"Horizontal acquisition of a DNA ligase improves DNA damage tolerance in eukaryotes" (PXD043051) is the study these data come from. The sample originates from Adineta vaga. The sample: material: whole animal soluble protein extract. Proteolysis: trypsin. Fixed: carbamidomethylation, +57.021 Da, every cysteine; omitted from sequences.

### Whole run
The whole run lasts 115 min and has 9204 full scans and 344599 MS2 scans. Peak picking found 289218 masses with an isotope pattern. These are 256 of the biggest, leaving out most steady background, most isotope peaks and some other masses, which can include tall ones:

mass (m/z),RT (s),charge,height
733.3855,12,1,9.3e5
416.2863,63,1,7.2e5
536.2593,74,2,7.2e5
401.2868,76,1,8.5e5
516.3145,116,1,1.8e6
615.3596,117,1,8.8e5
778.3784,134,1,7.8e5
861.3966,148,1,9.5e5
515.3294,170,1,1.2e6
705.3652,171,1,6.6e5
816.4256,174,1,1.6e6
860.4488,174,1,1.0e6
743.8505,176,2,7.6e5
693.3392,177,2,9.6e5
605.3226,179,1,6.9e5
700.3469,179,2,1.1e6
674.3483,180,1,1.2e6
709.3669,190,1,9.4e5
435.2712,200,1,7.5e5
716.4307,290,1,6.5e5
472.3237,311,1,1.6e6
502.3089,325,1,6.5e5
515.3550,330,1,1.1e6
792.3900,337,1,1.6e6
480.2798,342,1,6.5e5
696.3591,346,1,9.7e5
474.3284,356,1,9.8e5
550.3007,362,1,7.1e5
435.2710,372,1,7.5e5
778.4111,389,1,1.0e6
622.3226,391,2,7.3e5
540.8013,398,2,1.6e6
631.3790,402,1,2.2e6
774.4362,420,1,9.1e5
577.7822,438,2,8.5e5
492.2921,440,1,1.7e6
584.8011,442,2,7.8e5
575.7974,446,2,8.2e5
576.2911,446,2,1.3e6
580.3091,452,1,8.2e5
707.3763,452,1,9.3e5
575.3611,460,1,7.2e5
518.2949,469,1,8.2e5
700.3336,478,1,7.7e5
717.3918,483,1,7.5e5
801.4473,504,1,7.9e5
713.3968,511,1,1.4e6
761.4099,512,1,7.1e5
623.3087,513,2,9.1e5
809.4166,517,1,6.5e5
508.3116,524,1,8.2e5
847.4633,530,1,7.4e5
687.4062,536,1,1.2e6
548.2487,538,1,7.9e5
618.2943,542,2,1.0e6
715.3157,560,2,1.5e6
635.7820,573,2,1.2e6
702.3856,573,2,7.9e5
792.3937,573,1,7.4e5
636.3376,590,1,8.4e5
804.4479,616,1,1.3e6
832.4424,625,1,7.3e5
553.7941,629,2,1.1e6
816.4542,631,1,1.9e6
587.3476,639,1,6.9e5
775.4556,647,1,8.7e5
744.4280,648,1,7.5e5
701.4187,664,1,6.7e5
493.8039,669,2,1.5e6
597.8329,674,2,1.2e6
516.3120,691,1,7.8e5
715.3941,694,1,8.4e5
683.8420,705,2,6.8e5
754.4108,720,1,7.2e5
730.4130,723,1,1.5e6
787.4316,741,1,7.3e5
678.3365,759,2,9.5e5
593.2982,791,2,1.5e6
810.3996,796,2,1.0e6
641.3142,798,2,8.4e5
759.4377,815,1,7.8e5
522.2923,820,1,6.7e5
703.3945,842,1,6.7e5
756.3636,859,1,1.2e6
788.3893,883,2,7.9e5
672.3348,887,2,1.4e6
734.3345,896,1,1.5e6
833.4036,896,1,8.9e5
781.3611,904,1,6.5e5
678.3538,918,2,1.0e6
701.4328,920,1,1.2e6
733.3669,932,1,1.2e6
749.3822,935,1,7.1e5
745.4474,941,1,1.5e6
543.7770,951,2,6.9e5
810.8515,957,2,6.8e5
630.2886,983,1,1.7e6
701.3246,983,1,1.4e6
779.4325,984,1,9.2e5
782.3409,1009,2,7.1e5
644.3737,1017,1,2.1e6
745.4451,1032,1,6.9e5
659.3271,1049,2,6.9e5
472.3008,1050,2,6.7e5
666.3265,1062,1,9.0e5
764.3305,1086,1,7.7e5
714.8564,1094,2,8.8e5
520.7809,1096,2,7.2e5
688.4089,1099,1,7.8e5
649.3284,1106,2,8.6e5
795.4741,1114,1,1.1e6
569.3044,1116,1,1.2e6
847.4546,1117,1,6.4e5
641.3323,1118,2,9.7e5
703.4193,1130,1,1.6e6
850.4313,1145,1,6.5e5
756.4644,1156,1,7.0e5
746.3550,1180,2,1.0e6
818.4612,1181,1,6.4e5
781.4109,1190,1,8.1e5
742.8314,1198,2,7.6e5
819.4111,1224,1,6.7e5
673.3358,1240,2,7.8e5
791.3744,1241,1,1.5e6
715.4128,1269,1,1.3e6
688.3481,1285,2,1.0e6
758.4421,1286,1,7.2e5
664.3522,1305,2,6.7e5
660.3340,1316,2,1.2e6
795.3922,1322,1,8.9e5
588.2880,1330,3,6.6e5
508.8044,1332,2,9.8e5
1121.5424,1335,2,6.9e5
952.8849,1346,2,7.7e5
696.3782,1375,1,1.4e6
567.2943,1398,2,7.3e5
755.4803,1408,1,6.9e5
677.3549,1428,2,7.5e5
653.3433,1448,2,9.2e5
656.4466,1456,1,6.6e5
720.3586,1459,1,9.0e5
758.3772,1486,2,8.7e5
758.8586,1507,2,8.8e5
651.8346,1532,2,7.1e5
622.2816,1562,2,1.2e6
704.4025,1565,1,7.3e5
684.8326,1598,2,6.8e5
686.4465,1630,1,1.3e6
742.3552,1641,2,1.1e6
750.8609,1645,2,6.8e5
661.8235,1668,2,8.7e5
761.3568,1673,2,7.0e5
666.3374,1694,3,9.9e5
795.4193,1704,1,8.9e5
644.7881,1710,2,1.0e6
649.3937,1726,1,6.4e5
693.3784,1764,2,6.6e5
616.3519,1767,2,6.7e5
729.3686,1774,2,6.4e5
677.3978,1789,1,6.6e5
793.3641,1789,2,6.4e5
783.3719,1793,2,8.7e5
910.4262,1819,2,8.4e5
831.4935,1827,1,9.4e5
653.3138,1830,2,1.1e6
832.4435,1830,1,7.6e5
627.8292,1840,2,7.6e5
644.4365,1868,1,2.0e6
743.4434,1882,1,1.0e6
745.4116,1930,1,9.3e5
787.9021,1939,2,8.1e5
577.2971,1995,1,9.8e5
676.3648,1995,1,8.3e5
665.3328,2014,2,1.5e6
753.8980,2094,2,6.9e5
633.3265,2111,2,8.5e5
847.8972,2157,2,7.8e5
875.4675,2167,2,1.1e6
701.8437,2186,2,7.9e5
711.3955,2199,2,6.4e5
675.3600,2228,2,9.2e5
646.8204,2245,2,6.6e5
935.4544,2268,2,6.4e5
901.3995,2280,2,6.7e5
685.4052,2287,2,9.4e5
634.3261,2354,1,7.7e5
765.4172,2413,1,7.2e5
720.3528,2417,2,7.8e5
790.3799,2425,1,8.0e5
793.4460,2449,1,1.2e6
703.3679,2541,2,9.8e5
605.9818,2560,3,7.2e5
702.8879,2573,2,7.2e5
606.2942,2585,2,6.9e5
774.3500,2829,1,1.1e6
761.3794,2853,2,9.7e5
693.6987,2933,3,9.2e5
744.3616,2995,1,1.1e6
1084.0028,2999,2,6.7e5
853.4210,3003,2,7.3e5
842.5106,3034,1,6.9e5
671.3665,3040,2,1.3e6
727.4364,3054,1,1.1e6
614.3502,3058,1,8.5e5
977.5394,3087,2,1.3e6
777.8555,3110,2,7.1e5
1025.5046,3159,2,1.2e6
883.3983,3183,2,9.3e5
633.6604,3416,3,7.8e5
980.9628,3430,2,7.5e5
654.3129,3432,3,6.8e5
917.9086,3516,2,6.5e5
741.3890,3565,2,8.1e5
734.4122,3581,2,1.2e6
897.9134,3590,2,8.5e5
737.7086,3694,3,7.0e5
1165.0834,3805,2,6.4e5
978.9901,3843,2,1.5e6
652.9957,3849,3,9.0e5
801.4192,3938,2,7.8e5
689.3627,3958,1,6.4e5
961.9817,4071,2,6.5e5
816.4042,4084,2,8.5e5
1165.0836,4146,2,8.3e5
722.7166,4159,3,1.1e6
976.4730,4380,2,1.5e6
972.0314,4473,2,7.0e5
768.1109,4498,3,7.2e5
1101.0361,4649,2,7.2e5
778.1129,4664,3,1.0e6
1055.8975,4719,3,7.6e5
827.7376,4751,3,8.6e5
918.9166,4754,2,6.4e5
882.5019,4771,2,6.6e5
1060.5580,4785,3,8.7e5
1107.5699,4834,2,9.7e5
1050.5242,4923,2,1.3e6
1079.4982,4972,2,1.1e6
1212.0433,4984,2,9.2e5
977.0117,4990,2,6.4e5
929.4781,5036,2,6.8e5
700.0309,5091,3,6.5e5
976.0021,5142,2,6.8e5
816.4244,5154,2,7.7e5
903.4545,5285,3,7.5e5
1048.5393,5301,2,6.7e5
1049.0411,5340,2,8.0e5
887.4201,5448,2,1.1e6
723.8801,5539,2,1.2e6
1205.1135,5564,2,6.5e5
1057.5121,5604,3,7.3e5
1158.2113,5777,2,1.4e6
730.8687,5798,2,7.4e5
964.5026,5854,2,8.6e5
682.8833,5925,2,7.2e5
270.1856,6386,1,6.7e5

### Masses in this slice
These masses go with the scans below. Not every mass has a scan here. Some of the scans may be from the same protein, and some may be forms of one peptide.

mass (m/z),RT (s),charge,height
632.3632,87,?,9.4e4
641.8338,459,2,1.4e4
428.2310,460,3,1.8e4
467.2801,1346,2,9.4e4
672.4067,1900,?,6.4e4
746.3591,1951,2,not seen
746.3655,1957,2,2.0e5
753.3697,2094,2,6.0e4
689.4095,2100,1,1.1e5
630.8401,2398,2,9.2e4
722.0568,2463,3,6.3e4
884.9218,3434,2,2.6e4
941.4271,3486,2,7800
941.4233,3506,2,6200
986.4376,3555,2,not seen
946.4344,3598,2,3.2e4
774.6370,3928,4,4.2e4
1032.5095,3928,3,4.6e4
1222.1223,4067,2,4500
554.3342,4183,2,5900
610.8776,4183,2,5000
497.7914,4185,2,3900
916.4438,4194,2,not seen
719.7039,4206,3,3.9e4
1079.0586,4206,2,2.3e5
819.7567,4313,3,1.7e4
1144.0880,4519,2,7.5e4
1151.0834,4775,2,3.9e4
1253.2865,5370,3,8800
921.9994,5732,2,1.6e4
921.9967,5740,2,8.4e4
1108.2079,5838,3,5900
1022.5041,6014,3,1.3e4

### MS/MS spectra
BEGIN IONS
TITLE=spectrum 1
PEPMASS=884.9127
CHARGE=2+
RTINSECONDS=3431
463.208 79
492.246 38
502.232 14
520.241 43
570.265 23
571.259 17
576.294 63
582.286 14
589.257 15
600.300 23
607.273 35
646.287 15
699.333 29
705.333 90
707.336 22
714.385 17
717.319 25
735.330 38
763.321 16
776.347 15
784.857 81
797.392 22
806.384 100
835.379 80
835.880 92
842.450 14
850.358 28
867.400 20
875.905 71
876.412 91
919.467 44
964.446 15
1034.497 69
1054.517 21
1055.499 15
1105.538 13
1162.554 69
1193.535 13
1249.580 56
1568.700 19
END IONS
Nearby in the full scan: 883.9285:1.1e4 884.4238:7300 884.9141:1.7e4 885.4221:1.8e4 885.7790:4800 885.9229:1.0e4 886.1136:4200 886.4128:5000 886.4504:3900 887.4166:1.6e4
Rank 1: VTN[+0.9840]GFSGADLTEICQR (probable)
Ions assigned: 463.208 = y3, 492.246 = a5, 502.232 = b5-18, 520.241 = b5, 576.294 = y4, 589.257 = b6-18, 607.273 = b6, 646.287 = b7-18, 705.333 = y5, 707.336 = a8, 717.319 = b8-18, 735.330 = b8, 776.347 = y14-17^2, 784.857 = y14^2, 806.384 = y6, 835.379 = y15^2, 835.880 = y15^2 isotope, 850.358 = b9, 875.905 = parent-18^2, 876.412 = parent-18^2 isotope, 919.467 = y7, 1034.497 = y8, 1105.538 = y9, 1162.554 = y10, 1193.535 = b12, 1249.580 = y11, 1568.700 = y14

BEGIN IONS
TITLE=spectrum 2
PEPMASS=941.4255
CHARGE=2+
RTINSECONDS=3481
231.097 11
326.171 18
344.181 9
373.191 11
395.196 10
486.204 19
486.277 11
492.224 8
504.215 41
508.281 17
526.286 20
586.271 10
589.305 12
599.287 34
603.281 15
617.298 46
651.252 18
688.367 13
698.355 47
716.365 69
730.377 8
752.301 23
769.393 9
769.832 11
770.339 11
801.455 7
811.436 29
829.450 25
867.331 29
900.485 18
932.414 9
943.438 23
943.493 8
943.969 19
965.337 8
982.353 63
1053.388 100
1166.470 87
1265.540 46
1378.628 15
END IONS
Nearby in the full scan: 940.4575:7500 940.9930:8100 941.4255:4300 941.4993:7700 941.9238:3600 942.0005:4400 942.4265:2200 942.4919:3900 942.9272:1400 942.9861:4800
Rank 1: ETICIVLADDSCSNER (likely) / ETICIVLADESCSNDR (unlikely)
More than one peptide fits the precursor and some of the fragments.
Ions assigned (top candidate): 231.097 = b2, 326.171 = b3-18, 344.181 = b3, 373.191 = CIV internal, 486.204 = b4-18, 486.277 = ICIV internal, 504.215 = b4, 589.305 = a5, 599.287 = b5-18, 617.298 = b5, 688.367 = a6, 698.355 = b6-18, 716.365 = b6, 752.301 = y6, 769.832 = y13^2, 770.339 = y13^2 isotope, 801.455 = a7, 811.436 = b7-18, 829.450 = b7, 867.331 = y7, 900.485 = b8, 932.414 = parent-18^2, 982.353 = y8, 1053.388 = y9, 1166.470 = y10, 1265.540 = y11, 1378.628 = y12

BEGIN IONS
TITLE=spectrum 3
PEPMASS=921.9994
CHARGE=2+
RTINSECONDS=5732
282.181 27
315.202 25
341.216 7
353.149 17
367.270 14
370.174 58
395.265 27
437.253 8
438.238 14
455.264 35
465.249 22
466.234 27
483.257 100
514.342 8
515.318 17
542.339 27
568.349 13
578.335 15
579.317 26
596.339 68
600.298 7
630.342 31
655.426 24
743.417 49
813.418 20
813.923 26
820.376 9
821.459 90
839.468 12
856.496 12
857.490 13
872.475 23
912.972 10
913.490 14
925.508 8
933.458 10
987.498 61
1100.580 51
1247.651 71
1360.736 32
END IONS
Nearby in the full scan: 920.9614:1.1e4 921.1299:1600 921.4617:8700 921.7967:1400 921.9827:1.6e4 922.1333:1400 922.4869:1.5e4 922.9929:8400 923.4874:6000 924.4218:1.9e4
Rank 1: NSPAIIFIDELDSIAPK (confident)
Ions assigned: 282.181 = PAI internal, 315.202 = y3, 353.149 = b4-17, 370.174 = b4, 395.265 = PAII internal, 455.264 = a5, 465.249 = b5-18, 466.234 = b5-17, 483.257 = b5, 515.318 = y5, 568.349 = a6, 578.335 = b6-18, 579.317 = b6-17, 596.339 = b6, 630.342 = y6, 743.417 = b7, 821.459 = y15^2, 839.468 = b8-17, 856.496 = b8, 872.475 = y8, 913.490 = parent-17^2, 987.498 = y9, 1247.651 = y11, 1360.736 = y12

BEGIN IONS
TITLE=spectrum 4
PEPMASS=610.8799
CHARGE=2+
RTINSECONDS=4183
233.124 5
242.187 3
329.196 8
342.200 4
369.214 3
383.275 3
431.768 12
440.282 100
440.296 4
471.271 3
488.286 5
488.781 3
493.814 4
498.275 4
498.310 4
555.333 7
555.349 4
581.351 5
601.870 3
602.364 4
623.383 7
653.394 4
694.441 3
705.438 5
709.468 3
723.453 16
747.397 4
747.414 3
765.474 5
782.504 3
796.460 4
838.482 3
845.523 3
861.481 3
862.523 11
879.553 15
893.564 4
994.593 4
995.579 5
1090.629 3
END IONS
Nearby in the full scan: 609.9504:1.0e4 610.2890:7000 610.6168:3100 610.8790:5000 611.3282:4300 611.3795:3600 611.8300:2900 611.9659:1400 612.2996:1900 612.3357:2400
Rank 1: ILDPAILRPGR (possible) / ILDPALLRPGR (unlikely) / IIDPAILRPGR (unlikely) / IIDPALLRPGR (unlikely)
I/L variants: identical fragment masses.
Ions assigned (top candidate): 329.196 = y3, 342.200 = b3, 431.768 = y8-17^2, 440.282 = y8^2, 488.781 = y9-18^2, 581.351 = y5-17, 601.870 = parent-18^2, 602.364 = parent-17^2, 623.383 = b6, 694.441 = y6-17, 765.474 = y7-17, 782.504 = y7, 862.523 = y8-17, 879.553 = y8, 994.593 = y9, 1090.629 = y10-17

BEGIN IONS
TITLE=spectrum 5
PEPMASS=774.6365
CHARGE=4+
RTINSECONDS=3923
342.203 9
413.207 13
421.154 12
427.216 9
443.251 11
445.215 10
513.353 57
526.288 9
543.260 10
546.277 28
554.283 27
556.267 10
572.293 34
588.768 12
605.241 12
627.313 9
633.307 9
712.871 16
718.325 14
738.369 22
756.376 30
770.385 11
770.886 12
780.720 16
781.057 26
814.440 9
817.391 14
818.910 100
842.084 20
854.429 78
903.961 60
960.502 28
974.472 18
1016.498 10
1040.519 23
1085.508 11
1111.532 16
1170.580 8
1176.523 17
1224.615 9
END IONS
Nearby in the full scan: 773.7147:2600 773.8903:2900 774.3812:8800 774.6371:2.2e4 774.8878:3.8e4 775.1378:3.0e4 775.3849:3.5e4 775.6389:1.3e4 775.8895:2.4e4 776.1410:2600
Rank 1: VIETEPSPYCIVAPDTVIHCEGDPIKR (confident)
Ions assigned: 342.203 = b3, 421.154 = PYC internal, 443.251 = b4, 513.353 = y4, 526.288 = PDTVI internal, 546.277 = y14^3, 554.283 = b5-18, 556.267 = y9^2, 572.293 = b5, 605.241 = PSPYC internal, 633.307 = PYCIV internal, 712.871 = y12^2, 718.325 = PSPYCI internal, 738.369 = b7-18, 756.376 = b7, 770.385 = y13^2, 770.886 = y13^2 isotope, 780.720 = y20^3, 781.057 = y20^3 isotope, 814.440 = y7, 818.910 = y14^2, 842.084 = y22^3, 854.429 = y15^2, 903.961 = y16^2, 960.502 = y17^2, 974.472 = y8, 1016.498 = b9, 1040.519 = y18^2, 1111.532 = y9, 1170.580 = y20^2, 1176.523 = b10, 1224.615 = y10

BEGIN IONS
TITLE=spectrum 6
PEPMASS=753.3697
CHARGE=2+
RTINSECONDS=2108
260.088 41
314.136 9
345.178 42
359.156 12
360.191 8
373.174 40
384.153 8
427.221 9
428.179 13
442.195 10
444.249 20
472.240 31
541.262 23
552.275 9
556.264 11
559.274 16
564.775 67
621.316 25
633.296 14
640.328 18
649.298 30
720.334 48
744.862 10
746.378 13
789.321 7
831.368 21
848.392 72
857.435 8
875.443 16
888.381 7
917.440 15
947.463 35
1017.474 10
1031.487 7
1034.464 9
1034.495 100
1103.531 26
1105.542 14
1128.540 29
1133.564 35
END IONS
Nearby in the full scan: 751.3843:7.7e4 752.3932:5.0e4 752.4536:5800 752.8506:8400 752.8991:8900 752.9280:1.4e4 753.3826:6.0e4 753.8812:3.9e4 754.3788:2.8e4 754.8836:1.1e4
Rank 1: SGDIVSVQACQDVK (confident)
Ions assigned: 260.088 = b3, 345.178 = a4, 373.174 = b4, 444.249 = a5, 472.240 = b5, 541.262 = b6-18, 559.274 = b6, 640.328 = b7-18, 649.298 = y5, 720.334 = y6, 744.862 = parent-17^2, 831.368 = y7-17, 848.392 = y7, 857.435 = b9, 947.463 = y8, 1017.474 = b10, 1034.495 = y9, 1133.564 = y10

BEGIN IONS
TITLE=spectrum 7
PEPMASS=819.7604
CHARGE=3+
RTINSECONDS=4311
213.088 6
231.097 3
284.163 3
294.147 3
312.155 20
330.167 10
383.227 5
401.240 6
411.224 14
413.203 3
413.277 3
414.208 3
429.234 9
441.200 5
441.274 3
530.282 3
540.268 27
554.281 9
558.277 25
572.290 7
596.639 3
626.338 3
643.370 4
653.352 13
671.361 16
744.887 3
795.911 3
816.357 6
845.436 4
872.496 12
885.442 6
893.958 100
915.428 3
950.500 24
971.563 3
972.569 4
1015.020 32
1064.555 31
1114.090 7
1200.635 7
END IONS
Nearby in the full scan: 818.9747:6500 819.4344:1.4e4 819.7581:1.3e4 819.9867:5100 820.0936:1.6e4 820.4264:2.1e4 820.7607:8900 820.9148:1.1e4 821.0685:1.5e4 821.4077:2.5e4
Rank 1: ETVVE[+14.0157]VPTTTWNDVGGLENVKR (unlikely)
Ions assigned: 213.088 = b2-18, 231.097 = b2, 312.155 = b3-18, 330.167 = b3, 401.240 = a4, 411.224 = b4-18, 429.234 = b4, 441.274 = VVE[+14.0157]V internal, 554.281 = b5-18, 572.290 = b5, 643.370 = a6, 653.352 = b6-18, 671.361 = b6, 845.436 = y15^2, 872.496 = y8, 885.442 = y16-17^2, 893.958 = y16^2, 971.563 = y9, 972.569 = y9 isotope, 1015.020 = y18^2, 1064.555 = y19^2, 1114.090 = y20^2, 1200.635 = y11

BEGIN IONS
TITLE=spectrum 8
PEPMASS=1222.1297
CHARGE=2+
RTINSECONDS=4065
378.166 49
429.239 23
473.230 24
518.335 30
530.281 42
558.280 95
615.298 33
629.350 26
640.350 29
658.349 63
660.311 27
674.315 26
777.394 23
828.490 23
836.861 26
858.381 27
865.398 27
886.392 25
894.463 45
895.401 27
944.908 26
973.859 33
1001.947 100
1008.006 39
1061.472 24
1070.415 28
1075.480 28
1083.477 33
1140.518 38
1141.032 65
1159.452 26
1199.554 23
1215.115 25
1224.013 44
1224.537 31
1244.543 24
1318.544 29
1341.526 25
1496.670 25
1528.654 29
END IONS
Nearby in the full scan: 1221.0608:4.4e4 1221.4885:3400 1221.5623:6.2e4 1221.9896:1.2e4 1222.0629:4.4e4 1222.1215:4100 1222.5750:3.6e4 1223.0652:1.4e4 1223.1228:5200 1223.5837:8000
Rank 1: unassigned

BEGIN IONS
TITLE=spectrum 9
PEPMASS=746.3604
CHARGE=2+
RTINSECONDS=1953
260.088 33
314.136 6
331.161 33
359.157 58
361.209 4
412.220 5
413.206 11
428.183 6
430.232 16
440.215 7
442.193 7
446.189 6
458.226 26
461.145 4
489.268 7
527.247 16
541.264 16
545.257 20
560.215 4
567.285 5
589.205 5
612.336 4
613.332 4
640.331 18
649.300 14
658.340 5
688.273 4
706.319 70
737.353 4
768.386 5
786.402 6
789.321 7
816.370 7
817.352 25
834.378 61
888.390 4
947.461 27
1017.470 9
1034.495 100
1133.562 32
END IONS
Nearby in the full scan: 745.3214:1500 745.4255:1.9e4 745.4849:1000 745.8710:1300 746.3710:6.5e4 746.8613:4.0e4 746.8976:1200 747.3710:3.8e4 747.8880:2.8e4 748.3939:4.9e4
Rank 1: SGDVVSIQGCQDVK (confident)
Ions assigned: 260.088 = b3, 331.161 = a4, 359.157 = b4, 361.209 = y3, 430.232 = a5, 440.215 = b5-18, 458.226 = b5, 461.145 = GCQD internal, 489.268 = y4, 527.247 = b6-18, 545.257 = b6, 567.285 = y10^2, 640.331 = b7-18, 649.300 = y5, 658.340 = b7, 706.319 = y6, 737.353 = parent-18^2, 768.386 = b8-18, 786.402 = b8, 816.370 = y7-18, 817.352 = y7-17, 834.378 = y7, 947.461 = y8, 1017.470 = y9-17, 1034.495 = y9, 1133.562 = y10

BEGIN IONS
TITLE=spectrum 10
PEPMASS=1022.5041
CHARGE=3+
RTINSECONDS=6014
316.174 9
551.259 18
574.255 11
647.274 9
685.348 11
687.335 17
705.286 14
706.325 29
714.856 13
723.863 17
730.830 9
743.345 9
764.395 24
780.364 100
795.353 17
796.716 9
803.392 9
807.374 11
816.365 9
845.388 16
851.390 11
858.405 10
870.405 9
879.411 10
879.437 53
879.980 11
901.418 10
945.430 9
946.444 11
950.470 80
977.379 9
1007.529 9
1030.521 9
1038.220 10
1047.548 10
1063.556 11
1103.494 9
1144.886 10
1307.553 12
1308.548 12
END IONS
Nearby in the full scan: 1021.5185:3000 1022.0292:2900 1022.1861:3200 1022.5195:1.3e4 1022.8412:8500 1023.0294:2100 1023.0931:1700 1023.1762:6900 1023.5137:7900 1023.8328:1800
Rank 1: MDVIDLEEDTIDAEVLNSLAVTQDNFR (probable)
Ions assigned: 551.259 = y4, 574.255 = b5, 687.335 = b6, 780.364 = y6, 879.437 = y7, 945.430 = b8, 950.470 = y8, 1063.556 = y9

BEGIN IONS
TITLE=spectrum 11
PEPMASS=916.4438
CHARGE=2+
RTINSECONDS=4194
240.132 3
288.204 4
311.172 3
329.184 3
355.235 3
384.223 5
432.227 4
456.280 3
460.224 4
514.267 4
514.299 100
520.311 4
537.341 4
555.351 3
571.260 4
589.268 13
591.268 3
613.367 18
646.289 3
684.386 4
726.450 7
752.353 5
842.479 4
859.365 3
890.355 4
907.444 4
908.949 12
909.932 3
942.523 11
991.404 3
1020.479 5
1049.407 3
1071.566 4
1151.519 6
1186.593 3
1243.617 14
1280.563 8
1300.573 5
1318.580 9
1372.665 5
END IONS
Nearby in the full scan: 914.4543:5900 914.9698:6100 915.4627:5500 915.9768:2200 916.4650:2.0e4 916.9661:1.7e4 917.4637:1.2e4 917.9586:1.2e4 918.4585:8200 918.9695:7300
Rank 1: GLAAM[+15.9949]DADETDLVPEIR (confident)
Ions assigned: 288.204 = y2, 432.227 = a5, 460.224 = b5, 514.299 = y4, 613.367 = y5, 646.289 = b7, 726.450 = y6, 890.355 = b9, 907.444 = parent-18^2, 942.523 = y8, 991.404 = b10, 1071.566 = y9, 1186.593 = y10, 1300.573 = b13-18, 1318.580 = b13, 1372.665 = y12

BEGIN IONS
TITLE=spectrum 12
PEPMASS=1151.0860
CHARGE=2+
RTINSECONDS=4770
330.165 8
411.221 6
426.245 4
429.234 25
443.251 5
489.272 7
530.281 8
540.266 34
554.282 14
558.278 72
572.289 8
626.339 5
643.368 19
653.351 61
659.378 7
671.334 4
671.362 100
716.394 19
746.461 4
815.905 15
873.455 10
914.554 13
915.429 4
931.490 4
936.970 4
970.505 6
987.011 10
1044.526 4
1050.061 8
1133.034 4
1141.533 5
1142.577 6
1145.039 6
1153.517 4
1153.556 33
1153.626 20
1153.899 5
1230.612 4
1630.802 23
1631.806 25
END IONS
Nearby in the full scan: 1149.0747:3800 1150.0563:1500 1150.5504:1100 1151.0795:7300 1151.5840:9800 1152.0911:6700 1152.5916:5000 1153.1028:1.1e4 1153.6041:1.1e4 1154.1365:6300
Rank 1: ETVVE[+14.0157]VPTTTWNDVGGLENVK (probable)
Ions assigned: 330.165 = b3, 411.221 = b4-18, 429.234 = b4, 443.251 = TVVE[+14.0157] internal, 489.272 = y4, 554.282 = b5-18, 572.289 = b5, 643.368 = a6, 653.351 = b6-18, 659.378 = y6, 671.362 = b6, 716.394 = y7, 815.905 = y15^2, 936.970 = y17^2, 970.505 = b9, 1044.526 = y10, 1142.577 = parent-17^2, 1230.612 = y11, 1630.802 = y15, 1631.806 = y15 isotope

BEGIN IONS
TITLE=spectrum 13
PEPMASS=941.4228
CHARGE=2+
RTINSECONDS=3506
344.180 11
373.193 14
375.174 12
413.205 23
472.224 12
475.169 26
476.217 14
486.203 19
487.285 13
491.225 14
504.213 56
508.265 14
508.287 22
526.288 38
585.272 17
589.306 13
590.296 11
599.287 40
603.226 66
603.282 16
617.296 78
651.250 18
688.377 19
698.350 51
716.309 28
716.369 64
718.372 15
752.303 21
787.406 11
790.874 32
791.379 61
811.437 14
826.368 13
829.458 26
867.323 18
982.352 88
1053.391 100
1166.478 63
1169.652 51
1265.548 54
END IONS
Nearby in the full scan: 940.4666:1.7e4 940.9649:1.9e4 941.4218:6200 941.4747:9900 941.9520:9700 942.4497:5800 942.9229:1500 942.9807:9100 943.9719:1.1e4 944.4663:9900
Rank 1: ETICIVLADESCSNDR (possible) / ETICIVLADDSCSNER (possible)
More than one peptide fits the precursor and some of the fragments.
Ions assigned (top candidate): 344.180 = b3, 373.193 = CIV internal, 476.217 = a4, 486.203 = b4-18, 491.225 = y4, 504.213 = b4, 589.306 = a5, 599.287 = b5-18, 617.296 = b5, 651.250 = y5, 698.350 = b6-18, 716.369 = b6, 811.437 = b7-18, 826.368 = y14^2, 829.458 = b7, 867.323 = y7, 982.352 = y8, 1053.391 = y9, 1166.478 = y10, 1265.548 = y11

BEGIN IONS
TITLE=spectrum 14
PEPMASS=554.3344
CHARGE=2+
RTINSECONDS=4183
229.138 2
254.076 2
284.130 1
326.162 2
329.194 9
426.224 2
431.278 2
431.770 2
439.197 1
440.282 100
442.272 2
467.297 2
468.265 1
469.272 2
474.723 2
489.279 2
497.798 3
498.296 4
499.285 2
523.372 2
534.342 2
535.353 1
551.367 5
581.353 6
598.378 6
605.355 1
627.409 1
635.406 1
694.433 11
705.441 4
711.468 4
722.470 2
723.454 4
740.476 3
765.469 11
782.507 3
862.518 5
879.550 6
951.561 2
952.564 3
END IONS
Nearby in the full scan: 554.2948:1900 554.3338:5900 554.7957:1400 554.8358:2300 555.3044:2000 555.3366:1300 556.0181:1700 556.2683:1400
Rank 1: LDPALIRPGR (unlikely) / LDPALLRPGR (unlikely) / LDPAILRPGR (unlikely) / IDPALLRPGR (unlikely)
I/L variants: identical fragment masses.
Ions assigned (top candidate): 329.194 = y3, 431.770 = y8-17^2, 440.282 = y8^2, 468.265 = y4-17, 489.279 = y9-17^2, 497.798 = y9^2, 551.367 = PALIR internal, 581.353 = y5-17, 598.378 = y5, 605.355 = b6-18, 694.433 = y6-17, 711.468 = y6, 765.469 = y7-17, 782.507 = y7, 862.518 = y8-17, 879.550 = y8

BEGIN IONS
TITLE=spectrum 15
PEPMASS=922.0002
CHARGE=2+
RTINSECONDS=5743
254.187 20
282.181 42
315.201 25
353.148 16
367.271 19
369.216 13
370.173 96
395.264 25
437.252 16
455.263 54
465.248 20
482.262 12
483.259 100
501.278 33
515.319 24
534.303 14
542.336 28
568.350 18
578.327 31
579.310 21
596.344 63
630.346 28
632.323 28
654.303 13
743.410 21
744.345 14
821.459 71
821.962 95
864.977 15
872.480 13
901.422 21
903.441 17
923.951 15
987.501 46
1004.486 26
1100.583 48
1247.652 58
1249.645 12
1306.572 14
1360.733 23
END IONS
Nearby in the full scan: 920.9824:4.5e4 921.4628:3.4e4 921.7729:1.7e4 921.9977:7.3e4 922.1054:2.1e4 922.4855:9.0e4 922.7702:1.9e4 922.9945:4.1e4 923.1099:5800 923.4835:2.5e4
Same precursor as scan 3 and at about the same time. The peaks in common include scan 3's y3, y5, y6, y8, y9, y11, y12 and y15^2.
Rank 1: NSPAIIFIDELDSIAPK (confident)
Ions assigned: 282.181 = PAI internal, 315.201 = y3, 353.148 = b4-17, 369.216 = SPAI internal, 370.173 = b4, 395.264 = PAII internal, 455.263 = a5, 465.248 = b5-18, 483.259 = b5, 515.319 = y5, 542.336 = PAIIF internal, 568.350 = a6, 578.327 = b6-18, 579.310 = b6-17, 596.344 = b6, 630.346 = y6, 743.410 = b7, 821.459 = y15^2, 821.962 = y15^2 isotope, 864.977 = y16^2, 872.480 = y8, 987.501 = y9, 1247.652 = y11, 1360.733 = y12

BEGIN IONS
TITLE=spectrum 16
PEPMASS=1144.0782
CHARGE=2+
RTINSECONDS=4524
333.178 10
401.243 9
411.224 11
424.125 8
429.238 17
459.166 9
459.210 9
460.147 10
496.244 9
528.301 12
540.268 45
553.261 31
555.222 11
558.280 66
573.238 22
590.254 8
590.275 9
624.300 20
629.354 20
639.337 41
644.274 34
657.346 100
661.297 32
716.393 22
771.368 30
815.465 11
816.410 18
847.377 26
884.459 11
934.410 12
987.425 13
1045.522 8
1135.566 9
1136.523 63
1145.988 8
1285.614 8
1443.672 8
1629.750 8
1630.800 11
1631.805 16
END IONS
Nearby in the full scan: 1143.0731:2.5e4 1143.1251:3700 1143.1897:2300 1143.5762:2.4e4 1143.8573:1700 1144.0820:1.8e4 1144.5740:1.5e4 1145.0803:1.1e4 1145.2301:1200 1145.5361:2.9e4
Relative to scan 12, the neutral mass is about 14.02 Da lighter. Shared peaks include scan 12's b4, y7 and y15. Shifted by that mass: scan 12's b5 to 558.280, b6 to 657.346.
Rank 1: ETVVEVPTTTWNDVGGLENVK (probable)
Ions assigned: 401.243 = a4, 411.224 = b4-18, 429.238 = b4, 540.268 = b5-18, 558.280 = b5, 629.354 = a6, 639.337 = b6-18, 657.346 = b6, 716.393 = y7, 815.465 = y8, 1135.566 = parent-17^2, 1630.800 = y15, 1631.805 = y15 isotope

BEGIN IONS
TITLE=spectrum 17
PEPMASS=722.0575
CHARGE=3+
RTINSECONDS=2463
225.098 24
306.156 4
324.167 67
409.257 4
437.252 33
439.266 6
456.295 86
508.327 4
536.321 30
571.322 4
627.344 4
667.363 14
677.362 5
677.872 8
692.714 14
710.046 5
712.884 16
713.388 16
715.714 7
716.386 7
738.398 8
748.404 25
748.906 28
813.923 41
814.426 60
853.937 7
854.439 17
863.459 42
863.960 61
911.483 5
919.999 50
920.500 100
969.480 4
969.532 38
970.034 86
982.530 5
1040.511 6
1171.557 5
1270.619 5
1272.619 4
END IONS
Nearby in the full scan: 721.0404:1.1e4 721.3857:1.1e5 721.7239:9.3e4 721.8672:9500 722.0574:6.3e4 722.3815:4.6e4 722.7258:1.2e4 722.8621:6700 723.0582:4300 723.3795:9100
Rank 1: SHVIVM[+15.9949]GATNRPNSIDPALR (probable)
Ions assigned: 225.098 = b2, 306.156 = b3-18, 324.167 = b3, 409.257 = a4, 437.252 = b4, 439.266 = y4-17, 456.295 = y4, 508.327 = a5, 536.321 = b5, 571.322 = y5, 677.362 = y12^2, 712.884 = y13^2, 713.388 = y13^2 isotope, 982.530 = y9

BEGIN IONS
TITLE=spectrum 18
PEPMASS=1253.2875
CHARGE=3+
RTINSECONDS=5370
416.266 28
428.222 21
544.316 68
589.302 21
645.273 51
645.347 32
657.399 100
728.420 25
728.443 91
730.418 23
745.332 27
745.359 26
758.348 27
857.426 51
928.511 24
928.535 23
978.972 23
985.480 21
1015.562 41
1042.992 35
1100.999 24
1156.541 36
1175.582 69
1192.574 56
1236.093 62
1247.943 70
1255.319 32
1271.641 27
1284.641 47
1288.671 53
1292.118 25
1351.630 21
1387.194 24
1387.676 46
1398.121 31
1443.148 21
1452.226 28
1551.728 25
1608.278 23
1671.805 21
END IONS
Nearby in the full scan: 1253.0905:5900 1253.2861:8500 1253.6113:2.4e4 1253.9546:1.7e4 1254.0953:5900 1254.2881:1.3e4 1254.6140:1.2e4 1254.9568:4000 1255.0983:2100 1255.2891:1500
Rank 1: LSDDVDLVQIGNETHGYVGADLASLCSEAALQQIR (probable)
Ions assigned: 416.266 = y3, 544.316 = y4, 645.273 = b6, 657.399 = y5, 728.443 = y6, 758.348 = b7, 857.426 = b8, 928.511 = y8, 985.480 = b9, 1015.562 = y9, 1156.541 = b22^2, 1175.582 = y10, 1236.093 = y23-18^2, 1271.641 = y11-17, 1288.671 = y11, 1292.118 = b25^2, 1387.194 = y26^2, 1671.805 = b32^2

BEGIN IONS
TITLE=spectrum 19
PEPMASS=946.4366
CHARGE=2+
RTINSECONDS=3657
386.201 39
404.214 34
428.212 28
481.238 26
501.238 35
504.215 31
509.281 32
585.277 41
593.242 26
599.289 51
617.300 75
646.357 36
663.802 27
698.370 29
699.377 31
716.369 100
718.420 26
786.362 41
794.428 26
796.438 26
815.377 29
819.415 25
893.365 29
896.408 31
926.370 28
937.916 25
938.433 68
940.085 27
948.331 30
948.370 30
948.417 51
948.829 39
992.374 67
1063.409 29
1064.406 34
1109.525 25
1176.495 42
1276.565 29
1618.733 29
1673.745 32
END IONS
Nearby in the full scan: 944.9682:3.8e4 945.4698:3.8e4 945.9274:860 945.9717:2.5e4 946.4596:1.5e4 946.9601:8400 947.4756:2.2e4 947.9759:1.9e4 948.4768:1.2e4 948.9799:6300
Rank 1: ETICIVLADDTCPNDR (probable)
Ions assigned: 501.238 = y4, 504.215 = b4, 599.289 = b5-18, 617.300 = b5, 716.369 = b6, 937.916 = parent-17^2, 992.374 = y8, 1063.409 = y9, 1064.406 = y9 isotope, 1176.495 = y10

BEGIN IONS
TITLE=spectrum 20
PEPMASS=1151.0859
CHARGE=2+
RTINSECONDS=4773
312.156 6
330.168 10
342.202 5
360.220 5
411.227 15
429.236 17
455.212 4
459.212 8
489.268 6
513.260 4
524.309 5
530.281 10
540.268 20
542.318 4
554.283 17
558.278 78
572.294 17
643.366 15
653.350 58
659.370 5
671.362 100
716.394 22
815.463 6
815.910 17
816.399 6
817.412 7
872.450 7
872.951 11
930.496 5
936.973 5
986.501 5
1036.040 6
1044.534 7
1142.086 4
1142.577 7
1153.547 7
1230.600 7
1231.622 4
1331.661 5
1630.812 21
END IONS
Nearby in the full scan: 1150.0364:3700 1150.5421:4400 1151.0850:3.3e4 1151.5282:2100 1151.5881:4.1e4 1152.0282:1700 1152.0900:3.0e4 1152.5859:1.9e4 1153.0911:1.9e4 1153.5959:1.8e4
The same precursor as scan 12 and at about the same time. The peaks in common include scan 12's b6, y4, y6, y7, y10, y15, y15^2 and y17^2.
Rank 1: ETVVE[+14.0157]VPTTTWNDVGGLENVK (probable)
Ions assigned: 312.156 = b3-18, 330.168 = b3, 342.202 = VVE[+14.0157] internal, 411.227 = b4-18, 429.236 = b4, 489.268 = y4, 554.283 = b5-18, 572.294 = b5, 643.366 = a6, 653.350 = b6-18, 659.370 = y6, 671.362 = b6, 716.394 = y7, 815.463 = y8, 815.910 = y15^2, 930.496 = y9, 936.973 = y17^2, 986.501 = y18^2, 1036.040 = y19^2, 1044.534 = y10, 1142.086 = parent-18^2, 1142.577 = parent-17^2, 1331.661 = y12, 1630.812 = y15

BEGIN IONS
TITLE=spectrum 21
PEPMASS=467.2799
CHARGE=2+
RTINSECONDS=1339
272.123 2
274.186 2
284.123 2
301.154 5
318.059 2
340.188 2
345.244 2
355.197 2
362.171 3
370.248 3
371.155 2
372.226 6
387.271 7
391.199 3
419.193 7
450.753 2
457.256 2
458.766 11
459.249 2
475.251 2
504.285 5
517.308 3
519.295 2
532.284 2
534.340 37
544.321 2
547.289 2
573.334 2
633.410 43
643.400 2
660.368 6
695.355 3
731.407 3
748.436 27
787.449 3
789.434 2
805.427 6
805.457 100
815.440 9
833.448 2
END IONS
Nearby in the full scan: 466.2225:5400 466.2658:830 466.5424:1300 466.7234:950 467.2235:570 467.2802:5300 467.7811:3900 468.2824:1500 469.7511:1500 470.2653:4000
Rank 1: KGDVFIVR (confident)
Ions assigned: 272.123 = GDV internal, 274.186 = y2, 284.123 = b3-17, 301.154 = b3, 362.171 = DVF internal, 370.248 = y3-17, 387.271 = y3, 419.193 = GDVF internal, 458.766 = parent-17^2, 517.308 = y4-17, 519.295 = a5, 534.340 = y4, 547.289 = b5, 633.410 = y5, 660.368 = b6, 731.407 = y6-17, 748.436 = y6, 787.449 = y7-18, 805.457 = y7

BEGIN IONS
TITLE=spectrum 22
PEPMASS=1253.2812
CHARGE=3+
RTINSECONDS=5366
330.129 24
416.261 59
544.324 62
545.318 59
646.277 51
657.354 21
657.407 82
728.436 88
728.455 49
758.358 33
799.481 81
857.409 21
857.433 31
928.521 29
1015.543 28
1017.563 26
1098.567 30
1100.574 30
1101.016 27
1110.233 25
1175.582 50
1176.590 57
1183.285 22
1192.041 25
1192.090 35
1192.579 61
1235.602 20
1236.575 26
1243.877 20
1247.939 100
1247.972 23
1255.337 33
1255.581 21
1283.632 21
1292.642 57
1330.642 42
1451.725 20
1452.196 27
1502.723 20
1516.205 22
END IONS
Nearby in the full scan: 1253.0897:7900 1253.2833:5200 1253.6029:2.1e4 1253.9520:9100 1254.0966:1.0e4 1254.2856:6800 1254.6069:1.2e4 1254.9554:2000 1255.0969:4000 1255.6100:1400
The same precursor as scan 18 and at about the same time. Shared peaks include that scan's b8, y3, y4, y5, y6, y8, y9 and y10.
Rank 1: LSDDVDLVQIGNETHGYVGADLASLCSEAALQQIR (probable)
Ions assigned: 330.129 = DDV internal, 416.261 = y3, 544.324 = y4, 657.407 = y5, 728.436 = y6, 758.358 = b7, 799.481 = y7, 857.433 = b8, 928.521 = y8, 1015.543 = y9, 1098.567 = b10, 1175.582 = y10, 1176.590 = y10 isotope, 1192.090 = b23^2, 1235.602 = b24^2, 1236.575 = y23-17^2, 1283.632 = b25-17^2, 1330.642 = y25^2

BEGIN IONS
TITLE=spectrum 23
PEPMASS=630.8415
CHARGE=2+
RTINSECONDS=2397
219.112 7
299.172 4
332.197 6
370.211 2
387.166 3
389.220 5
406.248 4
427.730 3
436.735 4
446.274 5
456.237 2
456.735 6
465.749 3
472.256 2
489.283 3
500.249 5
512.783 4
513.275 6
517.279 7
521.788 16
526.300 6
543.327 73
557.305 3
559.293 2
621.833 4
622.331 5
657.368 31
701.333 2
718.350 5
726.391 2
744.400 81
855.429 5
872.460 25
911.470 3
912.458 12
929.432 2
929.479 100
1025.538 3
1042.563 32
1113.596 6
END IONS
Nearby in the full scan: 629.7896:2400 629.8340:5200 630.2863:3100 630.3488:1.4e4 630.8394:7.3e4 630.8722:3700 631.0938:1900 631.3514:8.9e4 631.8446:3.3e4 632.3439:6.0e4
Rank 1: FALGQSNPSALR (confident)
Ions assigned: 219.112 = b2, 299.172 = LGQ internal, 332.197 = b3, 370.211 = ALGQ internal, 387.166 = GQSN internal, 389.220 = b4, 427.730 = y8-18^2, 436.735 = y8^2, 446.274 = y4, 456.237 = y9-18^2, 456.735 = y9-17^2, 489.283 = a5, 500.249 = b5-17, 512.783 = y10-18^2, 513.275 = y10-17^2, 517.279 = b5, 521.788 = y10^2, 526.300 = y5-17, 543.327 = y5, 557.305 = y11^2, 621.833 = parent-18^2, 622.331 = parent-17^2, 657.368 = y6, 701.333 = b7-17, 718.350 = b7, 726.391 = y7-18, 744.400 = y7, 855.429 = y8-17, 872.460 = y8, 911.470 = y9-18, 912.458 = y9-17, 929.479 = y9, 1025.538 = y10-17, 1042.563 = y10, 1113.596 = y11

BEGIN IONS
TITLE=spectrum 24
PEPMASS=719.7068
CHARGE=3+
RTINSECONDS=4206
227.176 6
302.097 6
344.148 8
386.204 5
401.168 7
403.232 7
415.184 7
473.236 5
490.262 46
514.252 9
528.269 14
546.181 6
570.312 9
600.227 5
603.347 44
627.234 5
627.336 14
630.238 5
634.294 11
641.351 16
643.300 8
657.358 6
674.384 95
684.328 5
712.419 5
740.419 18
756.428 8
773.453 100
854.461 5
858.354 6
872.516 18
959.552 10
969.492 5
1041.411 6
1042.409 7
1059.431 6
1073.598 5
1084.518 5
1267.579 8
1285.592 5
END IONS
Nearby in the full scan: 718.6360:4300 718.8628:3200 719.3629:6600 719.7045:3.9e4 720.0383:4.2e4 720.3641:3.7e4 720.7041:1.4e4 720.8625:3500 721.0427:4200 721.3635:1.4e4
Rank 1: LIIDDAVNDDNSVVALSQQK (confident)
Ions assigned: 227.176 = b2, 302.097 = DDA internal, 344.148 = IDD internal, 386.204 = y3-17, 401.168 = DDAV internal, 403.232 = y3, 415.184 = IDDA internal, 473.236 = y4-17, 490.262 = y4, 570.312 = b5, 603.347 = y5, 641.351 = b6, 657.358 = y6-17, 674.384 = y6, 740.419 = b7, 756.428 = y7-17, 773.453 = y7, 854.461 = b8, 872.516 = y8, 959.552 = y9, 969.492 = b9, 1073.598 = y10, 1084.518 = b10, 1267.579 = b12-18, 1285.592 = b12

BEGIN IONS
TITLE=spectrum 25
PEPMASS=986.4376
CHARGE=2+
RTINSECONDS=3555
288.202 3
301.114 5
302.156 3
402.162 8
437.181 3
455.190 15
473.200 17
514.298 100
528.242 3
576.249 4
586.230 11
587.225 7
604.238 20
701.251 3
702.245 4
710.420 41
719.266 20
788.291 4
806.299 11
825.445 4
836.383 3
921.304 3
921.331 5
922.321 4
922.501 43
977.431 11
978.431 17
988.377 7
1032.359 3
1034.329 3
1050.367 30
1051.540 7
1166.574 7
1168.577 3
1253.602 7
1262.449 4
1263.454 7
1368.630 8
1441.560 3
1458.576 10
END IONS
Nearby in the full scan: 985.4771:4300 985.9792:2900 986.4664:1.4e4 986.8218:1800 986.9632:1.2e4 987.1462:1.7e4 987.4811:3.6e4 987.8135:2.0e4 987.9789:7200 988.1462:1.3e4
Rank 1: NGQTAMDSDEPDPVPEIR picked at isotope +1 (probable)
Ions assigned: 288.202 = y2, 455.190 = b5-17, 514.298 = y4, 586.230 = b6-17, 701.251 = b7-17, 710.420 = y6, 788.291 = b8-17, 825.445 = y7, 836.383 = y15^2, 922.501 = y8, 977.431 = parent-17^2, 1032.359 = b10-17, 1051.540 = y9, 1166.574 = y10, 1253.602 = y11, 1368.630 = y12

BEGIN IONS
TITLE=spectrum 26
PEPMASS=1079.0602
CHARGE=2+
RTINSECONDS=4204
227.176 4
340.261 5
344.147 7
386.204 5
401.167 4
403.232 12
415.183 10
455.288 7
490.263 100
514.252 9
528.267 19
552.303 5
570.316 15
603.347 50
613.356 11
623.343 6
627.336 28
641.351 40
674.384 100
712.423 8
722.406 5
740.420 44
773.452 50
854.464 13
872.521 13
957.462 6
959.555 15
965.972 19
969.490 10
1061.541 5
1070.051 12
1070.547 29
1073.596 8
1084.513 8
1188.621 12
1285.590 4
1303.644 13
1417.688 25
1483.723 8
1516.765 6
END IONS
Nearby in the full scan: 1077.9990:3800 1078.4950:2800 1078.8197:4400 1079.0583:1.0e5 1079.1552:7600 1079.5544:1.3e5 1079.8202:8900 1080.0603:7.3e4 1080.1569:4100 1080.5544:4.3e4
Same neutral mass as scan 24, in a different charge state and at about the same time. The peaks in common include scan 24's y3, y4, y5, y6, y7, y8, y9 and y10.
Rank 1: LIIDDAVNDDNSVVALSQQK (confident)
Ions assigned: 227.176 = b2, 340.261 = b3, 344.147 = IDD internal, 386.204 = y3-17, 401.167 = DDAV internal, 403.232 = y3, 415.183 = IDDA internal, 455.288 = b4, 490.263 = y4, 552.303 = b5-18, 570.316 = b5, 603.347 = y5, 613.356 = a6, 623.343 = b6-18, 641.351 = b6, 674.384 = y6, 712.423 = a7, 722.406 = b7-18, 740.420 = b7, 773.452 = y7, 854.464 = b8, 872.521 = y8, 957.462 = y18-17^2, 959.555 = y9, 965.972 = y18^2, 969.490 = b9, 1070.051 = parent-18^2, 1070.547 = parent-17^2, 1073.596 = y10, 1084.513 = b10, 1188.621 = y11, 1285.590 = b12, 1303.644 = y12, 1417.688 = y13, 1483.723 = b14, 1516.765 = y14

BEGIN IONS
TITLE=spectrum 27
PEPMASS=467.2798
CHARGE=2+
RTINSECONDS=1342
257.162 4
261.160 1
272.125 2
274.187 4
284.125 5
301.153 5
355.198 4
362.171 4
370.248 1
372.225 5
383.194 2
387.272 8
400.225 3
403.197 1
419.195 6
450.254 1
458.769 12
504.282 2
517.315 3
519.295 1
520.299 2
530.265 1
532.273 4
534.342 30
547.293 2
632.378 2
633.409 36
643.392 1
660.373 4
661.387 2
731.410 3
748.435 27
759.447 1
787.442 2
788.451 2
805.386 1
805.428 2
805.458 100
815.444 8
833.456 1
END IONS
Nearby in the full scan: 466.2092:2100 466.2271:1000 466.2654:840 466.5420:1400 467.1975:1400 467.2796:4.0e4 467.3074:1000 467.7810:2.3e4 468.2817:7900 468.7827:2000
Same precursor as scan 21 and at about the same time. Recurring here: that scan's b5, b6, y2, y3, y4, y5, y6 and y7.
Rank 1: KGDVFIVR (confident)
Ions assigned: 257.162 = y2-17, 261.160 = FI internal, 272.125 = GDV internal, 274.187 = y2, 284.125 = b3-17, 301.153 = b3, 362.171 = DVF internal, 370.248 = y3-17, 372.225 = a4, 383.194 = b4-17, 387.272 = y3, 400.225 = b4, 419.195 = GDVF internal, 458.769 = parent-17^2, 517.315 = y4-17, 519.295 = a5, 530.265 = b5-17, 534.342 = y4, 547.293 = b5, 632.378 = a6, 633.409 = y5, 660.373 = b6, 731.410 = y6-17, 748.435 = y6, 759.447 = b7, 787.442 = y7-18, 805.458 = y7

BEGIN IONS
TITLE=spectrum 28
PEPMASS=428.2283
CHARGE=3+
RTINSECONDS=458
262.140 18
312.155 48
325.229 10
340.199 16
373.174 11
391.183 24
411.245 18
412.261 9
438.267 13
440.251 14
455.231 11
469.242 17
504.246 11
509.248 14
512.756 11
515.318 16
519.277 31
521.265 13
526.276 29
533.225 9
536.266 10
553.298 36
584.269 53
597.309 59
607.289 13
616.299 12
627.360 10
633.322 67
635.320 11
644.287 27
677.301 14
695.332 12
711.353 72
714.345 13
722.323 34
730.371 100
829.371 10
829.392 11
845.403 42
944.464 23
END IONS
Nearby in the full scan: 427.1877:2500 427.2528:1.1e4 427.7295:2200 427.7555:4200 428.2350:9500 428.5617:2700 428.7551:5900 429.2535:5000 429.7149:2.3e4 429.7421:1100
Rank 1: [+42.0106]-AKPVDPNKEDK (confident)
Ions assigned: 262.140 = y2, 312.155 = PVD internal, 340.199 = PNK internal, 373.174 = y3-18, 391.183 = y3, 438.267 = b4, 440.251 = KPVD internal, 469.242 = PNKE internal, 512.756 = y9-17^2, 519.277 = y4, 521.265 = y9^2, 536.266 = b5-17, 553.298 = b5, 584.269 = PNKED internal, 616.299 = y5-17, 633.322 = y5, 730.371 = y6, 845.403 = y7, 944.464 = y8

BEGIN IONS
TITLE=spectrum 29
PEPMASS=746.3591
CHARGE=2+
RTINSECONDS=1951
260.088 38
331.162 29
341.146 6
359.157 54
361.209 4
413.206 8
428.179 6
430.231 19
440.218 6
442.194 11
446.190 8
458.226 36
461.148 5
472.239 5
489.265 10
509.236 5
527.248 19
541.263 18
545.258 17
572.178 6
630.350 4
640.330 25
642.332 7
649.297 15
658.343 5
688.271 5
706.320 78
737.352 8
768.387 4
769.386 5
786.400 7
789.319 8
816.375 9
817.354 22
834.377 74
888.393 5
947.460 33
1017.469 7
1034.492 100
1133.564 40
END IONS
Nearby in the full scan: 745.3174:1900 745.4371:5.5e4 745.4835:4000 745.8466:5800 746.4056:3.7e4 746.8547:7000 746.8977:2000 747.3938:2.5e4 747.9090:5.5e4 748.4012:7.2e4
The same precursor as scan 9 and at about the same time. Shared peaks include that scan's y3, y4, y5, y6, y7, y8, y9 and y10.
Rank 1: SGDVVSIQGCQDVK (confident)
Ions assigned: 260.088 = b3, 331.162 = a4, 341.146 = b4-18, 359.157 = b4, 361.209 = y3, 430.231 = a5, 440.218 = b5-18, 458.226 = b5, 461.148 = GCQD internal, 472.239 = y4-17, 489.265 = y4, 509.236 = y9-17^2, 527.248 = b6-18, 545.258 = b6, 630.350 = a7, 640.330 = b7-18, 649.297 = y5, 658.343 = b7, 706.320 = y6, 737.352 = parent-18^2, 768.387 = b8-18, 786.400 = b8, 816.375 = y7-18, 817.354 = y7-17, 834.377 = y7, 947.460 = y8, 1017.469 = y9-17, 1034.492 = y9, 1133.564 = y10

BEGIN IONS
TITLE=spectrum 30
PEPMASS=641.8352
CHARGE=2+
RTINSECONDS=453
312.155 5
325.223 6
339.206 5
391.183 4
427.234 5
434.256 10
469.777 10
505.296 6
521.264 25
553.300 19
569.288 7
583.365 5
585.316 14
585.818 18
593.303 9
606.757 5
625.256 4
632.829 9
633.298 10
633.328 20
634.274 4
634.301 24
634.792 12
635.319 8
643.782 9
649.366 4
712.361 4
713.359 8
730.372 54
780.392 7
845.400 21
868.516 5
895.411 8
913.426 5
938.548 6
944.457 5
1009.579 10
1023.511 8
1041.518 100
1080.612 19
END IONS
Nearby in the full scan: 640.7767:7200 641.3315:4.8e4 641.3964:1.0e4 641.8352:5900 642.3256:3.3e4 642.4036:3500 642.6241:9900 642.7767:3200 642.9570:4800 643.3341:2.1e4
Same neutral mass as scan 28, in a different charge state and at about the same time. Recurring here: that scan's b5, y3, y5, y6, y7, y8 and y9^2.
Rank 1: [+42.0106]-AKPVDPNKEDK (confident)
Ions assigned: 312.155 = PVD internal, 325.223 = KPV internal, 339.206 = b3, 391.183 = y3, 521.264 = y9^2, 553.300 = b5, 585.316 = y10^2, 585.818 = y10^2 isotope, 632.829 = parent-18^2, 633.328 = y5, 712.361 = y6-18, 713.359 = y6-17, 730.372 = y6, 845.400 = y7, 944.457 = y8, 1023.511 = y9-18, 1041.518 = y9

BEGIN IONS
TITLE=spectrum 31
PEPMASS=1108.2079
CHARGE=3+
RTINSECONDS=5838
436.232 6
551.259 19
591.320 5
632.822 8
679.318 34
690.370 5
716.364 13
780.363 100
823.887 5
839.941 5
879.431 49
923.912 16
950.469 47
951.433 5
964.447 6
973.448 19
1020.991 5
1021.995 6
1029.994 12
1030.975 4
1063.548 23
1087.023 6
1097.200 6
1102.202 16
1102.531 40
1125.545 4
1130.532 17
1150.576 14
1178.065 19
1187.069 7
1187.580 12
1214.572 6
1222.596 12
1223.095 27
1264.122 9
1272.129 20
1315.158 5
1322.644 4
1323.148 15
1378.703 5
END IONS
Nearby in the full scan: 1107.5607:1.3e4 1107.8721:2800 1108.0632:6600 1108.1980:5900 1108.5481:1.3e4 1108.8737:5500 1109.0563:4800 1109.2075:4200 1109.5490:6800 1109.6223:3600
Compared with scan 10, this peptide measures about 257.11 Da heavier. Recurring here: scan 10's y4, y6, y7, y8 and y9.
Rank 1: EKMDVIDLEEDTIDAEVLNSLAVTQDNFR (confident)
Ions assigned: 436.232 = y3, 551.259 = y4, 632.822 = y11^2, 679.318 = y5, 716.364 = b6, 780.363 = y6, 823.887 = b14^2, 879.431 = y7, 923.912 = b16^2, 950.469 = y8, 964.447 = b17-18^2, 973.448 = b17^2, 1020.991 = b18-18^2, 1029.994 = b18^2, 1063.548 = y9, 1087.023 = b19^2, 1102.202 = parent-18^3, 1102.531 = parent-17^3, 1125.545 = y20^2, 1130.532 = b20^2, 1150.576 = y10, 1178.065 = b21-18^2, 1187.069 = b21^2, 1187.580 = b21^2 isotope, 1222.596 = b22^2, 1223.095 = b22^2 isotope, 1272.129 = b23^2, 1322.644 = b24^2

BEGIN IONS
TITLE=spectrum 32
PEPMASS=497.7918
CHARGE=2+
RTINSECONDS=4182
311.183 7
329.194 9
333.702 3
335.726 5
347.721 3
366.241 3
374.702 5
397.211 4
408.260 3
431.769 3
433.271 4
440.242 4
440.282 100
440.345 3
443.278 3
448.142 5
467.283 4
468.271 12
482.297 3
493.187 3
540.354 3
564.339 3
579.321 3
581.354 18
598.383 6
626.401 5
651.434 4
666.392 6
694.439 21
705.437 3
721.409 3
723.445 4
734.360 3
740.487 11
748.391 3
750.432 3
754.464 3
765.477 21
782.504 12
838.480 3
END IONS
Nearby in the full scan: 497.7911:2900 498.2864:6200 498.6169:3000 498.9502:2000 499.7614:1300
Rank 1: DPAILRPGR (possible) / DPALIRPGR (unlikely) / DPALLRPGR (unlikely)
I/L variants: identical fragment masses.
Ions assigned (top candidate): 311.183 = y3-18, 329.194 = y3, 333.702 = b6^2, 347.721 = y6-17^2, 397.211 = b4, 431.769 = y8-17^2, 440.282 = y8^2, 467.283 = y4-18, 468.271 = y4-17, 581.354 = y5-17, 598.383 = y5, 666.392 = b6, 694.439 = y6-17, 765.477 = y7-17, 782.504 = y7

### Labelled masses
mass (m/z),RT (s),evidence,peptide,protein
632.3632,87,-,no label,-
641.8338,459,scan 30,[+42.0106]-AKPVDPNKEDK,vesicle-fusing ATPase (A0A814WHL4)
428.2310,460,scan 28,[+42.0106]-AKPVDPNKEDK,vesicle-fusing ATPase (A0A814WHL4)
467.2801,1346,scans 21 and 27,KGDVFIVR,vesicle-fusing ATPase (A0A814WHL4)
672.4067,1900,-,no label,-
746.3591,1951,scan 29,SGDVVSIQGCQDVK,vesicle-fusing ATPase (A0A814WHL4)
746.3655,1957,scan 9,SGDVVSIQGCQDVK,vesicle-fusing ATPase (A0A814WHL4)
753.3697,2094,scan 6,SGDIVSVQACQDVK,a variant or close relative of vesicle-fusing ATPase (A0A814WHL4)
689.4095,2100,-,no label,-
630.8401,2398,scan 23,FALGQSNPSALR,a variant or close relative of vesicle-fusing ATPase (A0A814WHL4)
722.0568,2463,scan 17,SHVIVM[+15.9949]GATNRPNSIDPALR,a variant or close relative of vesicle-fusing ATPase (A0A814WHL4)
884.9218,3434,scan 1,VTN[+0.9840]GFSGADLTEICQR,a variant or close relative of vesicle-fusing ATPase (A0A814WHL4)
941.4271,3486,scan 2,ETICIVLADDSCSNER (uncertain),-
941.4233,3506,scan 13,ETICIVLADESCSNDR (uncertain),"a variant or close relative of vesicle-fusing ATPase (A0A814WHL4), if the peptide is right"
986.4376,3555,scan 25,NGQTAMDSDEPDPVPEIR picked at isotope +1,vesicle-fusing ATPase (A0A814WHL4)
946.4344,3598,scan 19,ETICIVLADDTCPNDR,a variant or close relative of vesicle-fusing ATPase (A0A814WHL4)
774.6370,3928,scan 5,VIETEPSPYCIVAPDTVIHCEGDPIKR,vesicle-fusing ATPase (A0A814WHL4)
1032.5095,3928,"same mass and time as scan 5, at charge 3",VIETEPSPYCIVAPDTVIHCEGDPIKR,vesicle-fusing ATPase (A0A814WHL4)
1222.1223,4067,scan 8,no label,-
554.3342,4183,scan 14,LDPALIRPGR (I or L uncertain),a variant or close relative of vesicle-fusing ATPase (A0A814WHL4)
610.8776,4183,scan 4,ILDPAILRPGR (I or L uncertain),a variant or close relative of vesicle-fusing ATPase (A0A814WHL4)
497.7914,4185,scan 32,DPAILRPGR (I or L uncertain),a variant or close relative of vesicle-fusing ATPase (A0A814WHL4)
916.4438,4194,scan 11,GLAAM[+15.9949]DADETDLVPEIR,a variant or close relative of vesicle-fusing ATPase (A0A814WHL4)
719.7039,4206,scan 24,LIIDDAVNDDNSVVALSQQK,vesicle-fusing ATPase (A0A814WHL4)
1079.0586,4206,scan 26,LIIDDAVNDDNSVVALSQQK,vesicle-fusing ATPase (A0A814WHL4)
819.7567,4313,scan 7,ETVVE[+14.0157]VPTTTWNDVGGLENVKR (only a guess),"a variant or close relative of vesicle-fusing ATPase (A0A814WHL4), if the peptide is right"
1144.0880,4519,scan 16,ETVVEVPTTTWNDVGGLENVK,a variant or close relative of vesicle-fusing ATPase (A0A814WHL4)
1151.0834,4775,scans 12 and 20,ETVVE[+14.0157]VPTTTWNDVGGLENVK,a variant or close relative of vesicle-fusing ATPase (A0A814WHL4)
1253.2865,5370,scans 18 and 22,LSDDVDLVQIGNETHGYVGADLASLCSEAALQQIR,a variant or close relative of vesicle-fusing ATPase (A0A814WHL4)
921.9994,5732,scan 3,NSPAIIFIDELDSIAPK,a variant or close relative of vesicle-fusing ATPase (A0A814WHL4)
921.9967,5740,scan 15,NSPAIIFIDELDSIAPK,a variant or close relative of vesicle-fusing ATPase (A0A814WHL4)
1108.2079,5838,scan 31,EKMDVIDLEEDTIDAEVLNSLAVTQDNFR,a variant or close relative of vesicle-fusing ATPase (A0A814WHL4)
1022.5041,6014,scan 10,MDVIDLEEDTIDAEVLNSLAVTQDNFR,a variant or close relative of vesicle-fusing ATPase (A0A814WHL4)

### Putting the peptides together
- Scans 1, 3, 4, 5, 6, 9, 10, 11, 12, 14, 15, 16, 17, 18, 19, 20, 21, 22, 23, 24, 25, 26, 27, 28, 29, 30, 31 and 32: 20 peptides of vesicle-fusing ATPase (EDS130_LOCUS25539, A0A814WHL4, Adineta ricciae) or of its close relatives. Scans 7 and 13 may belong here too.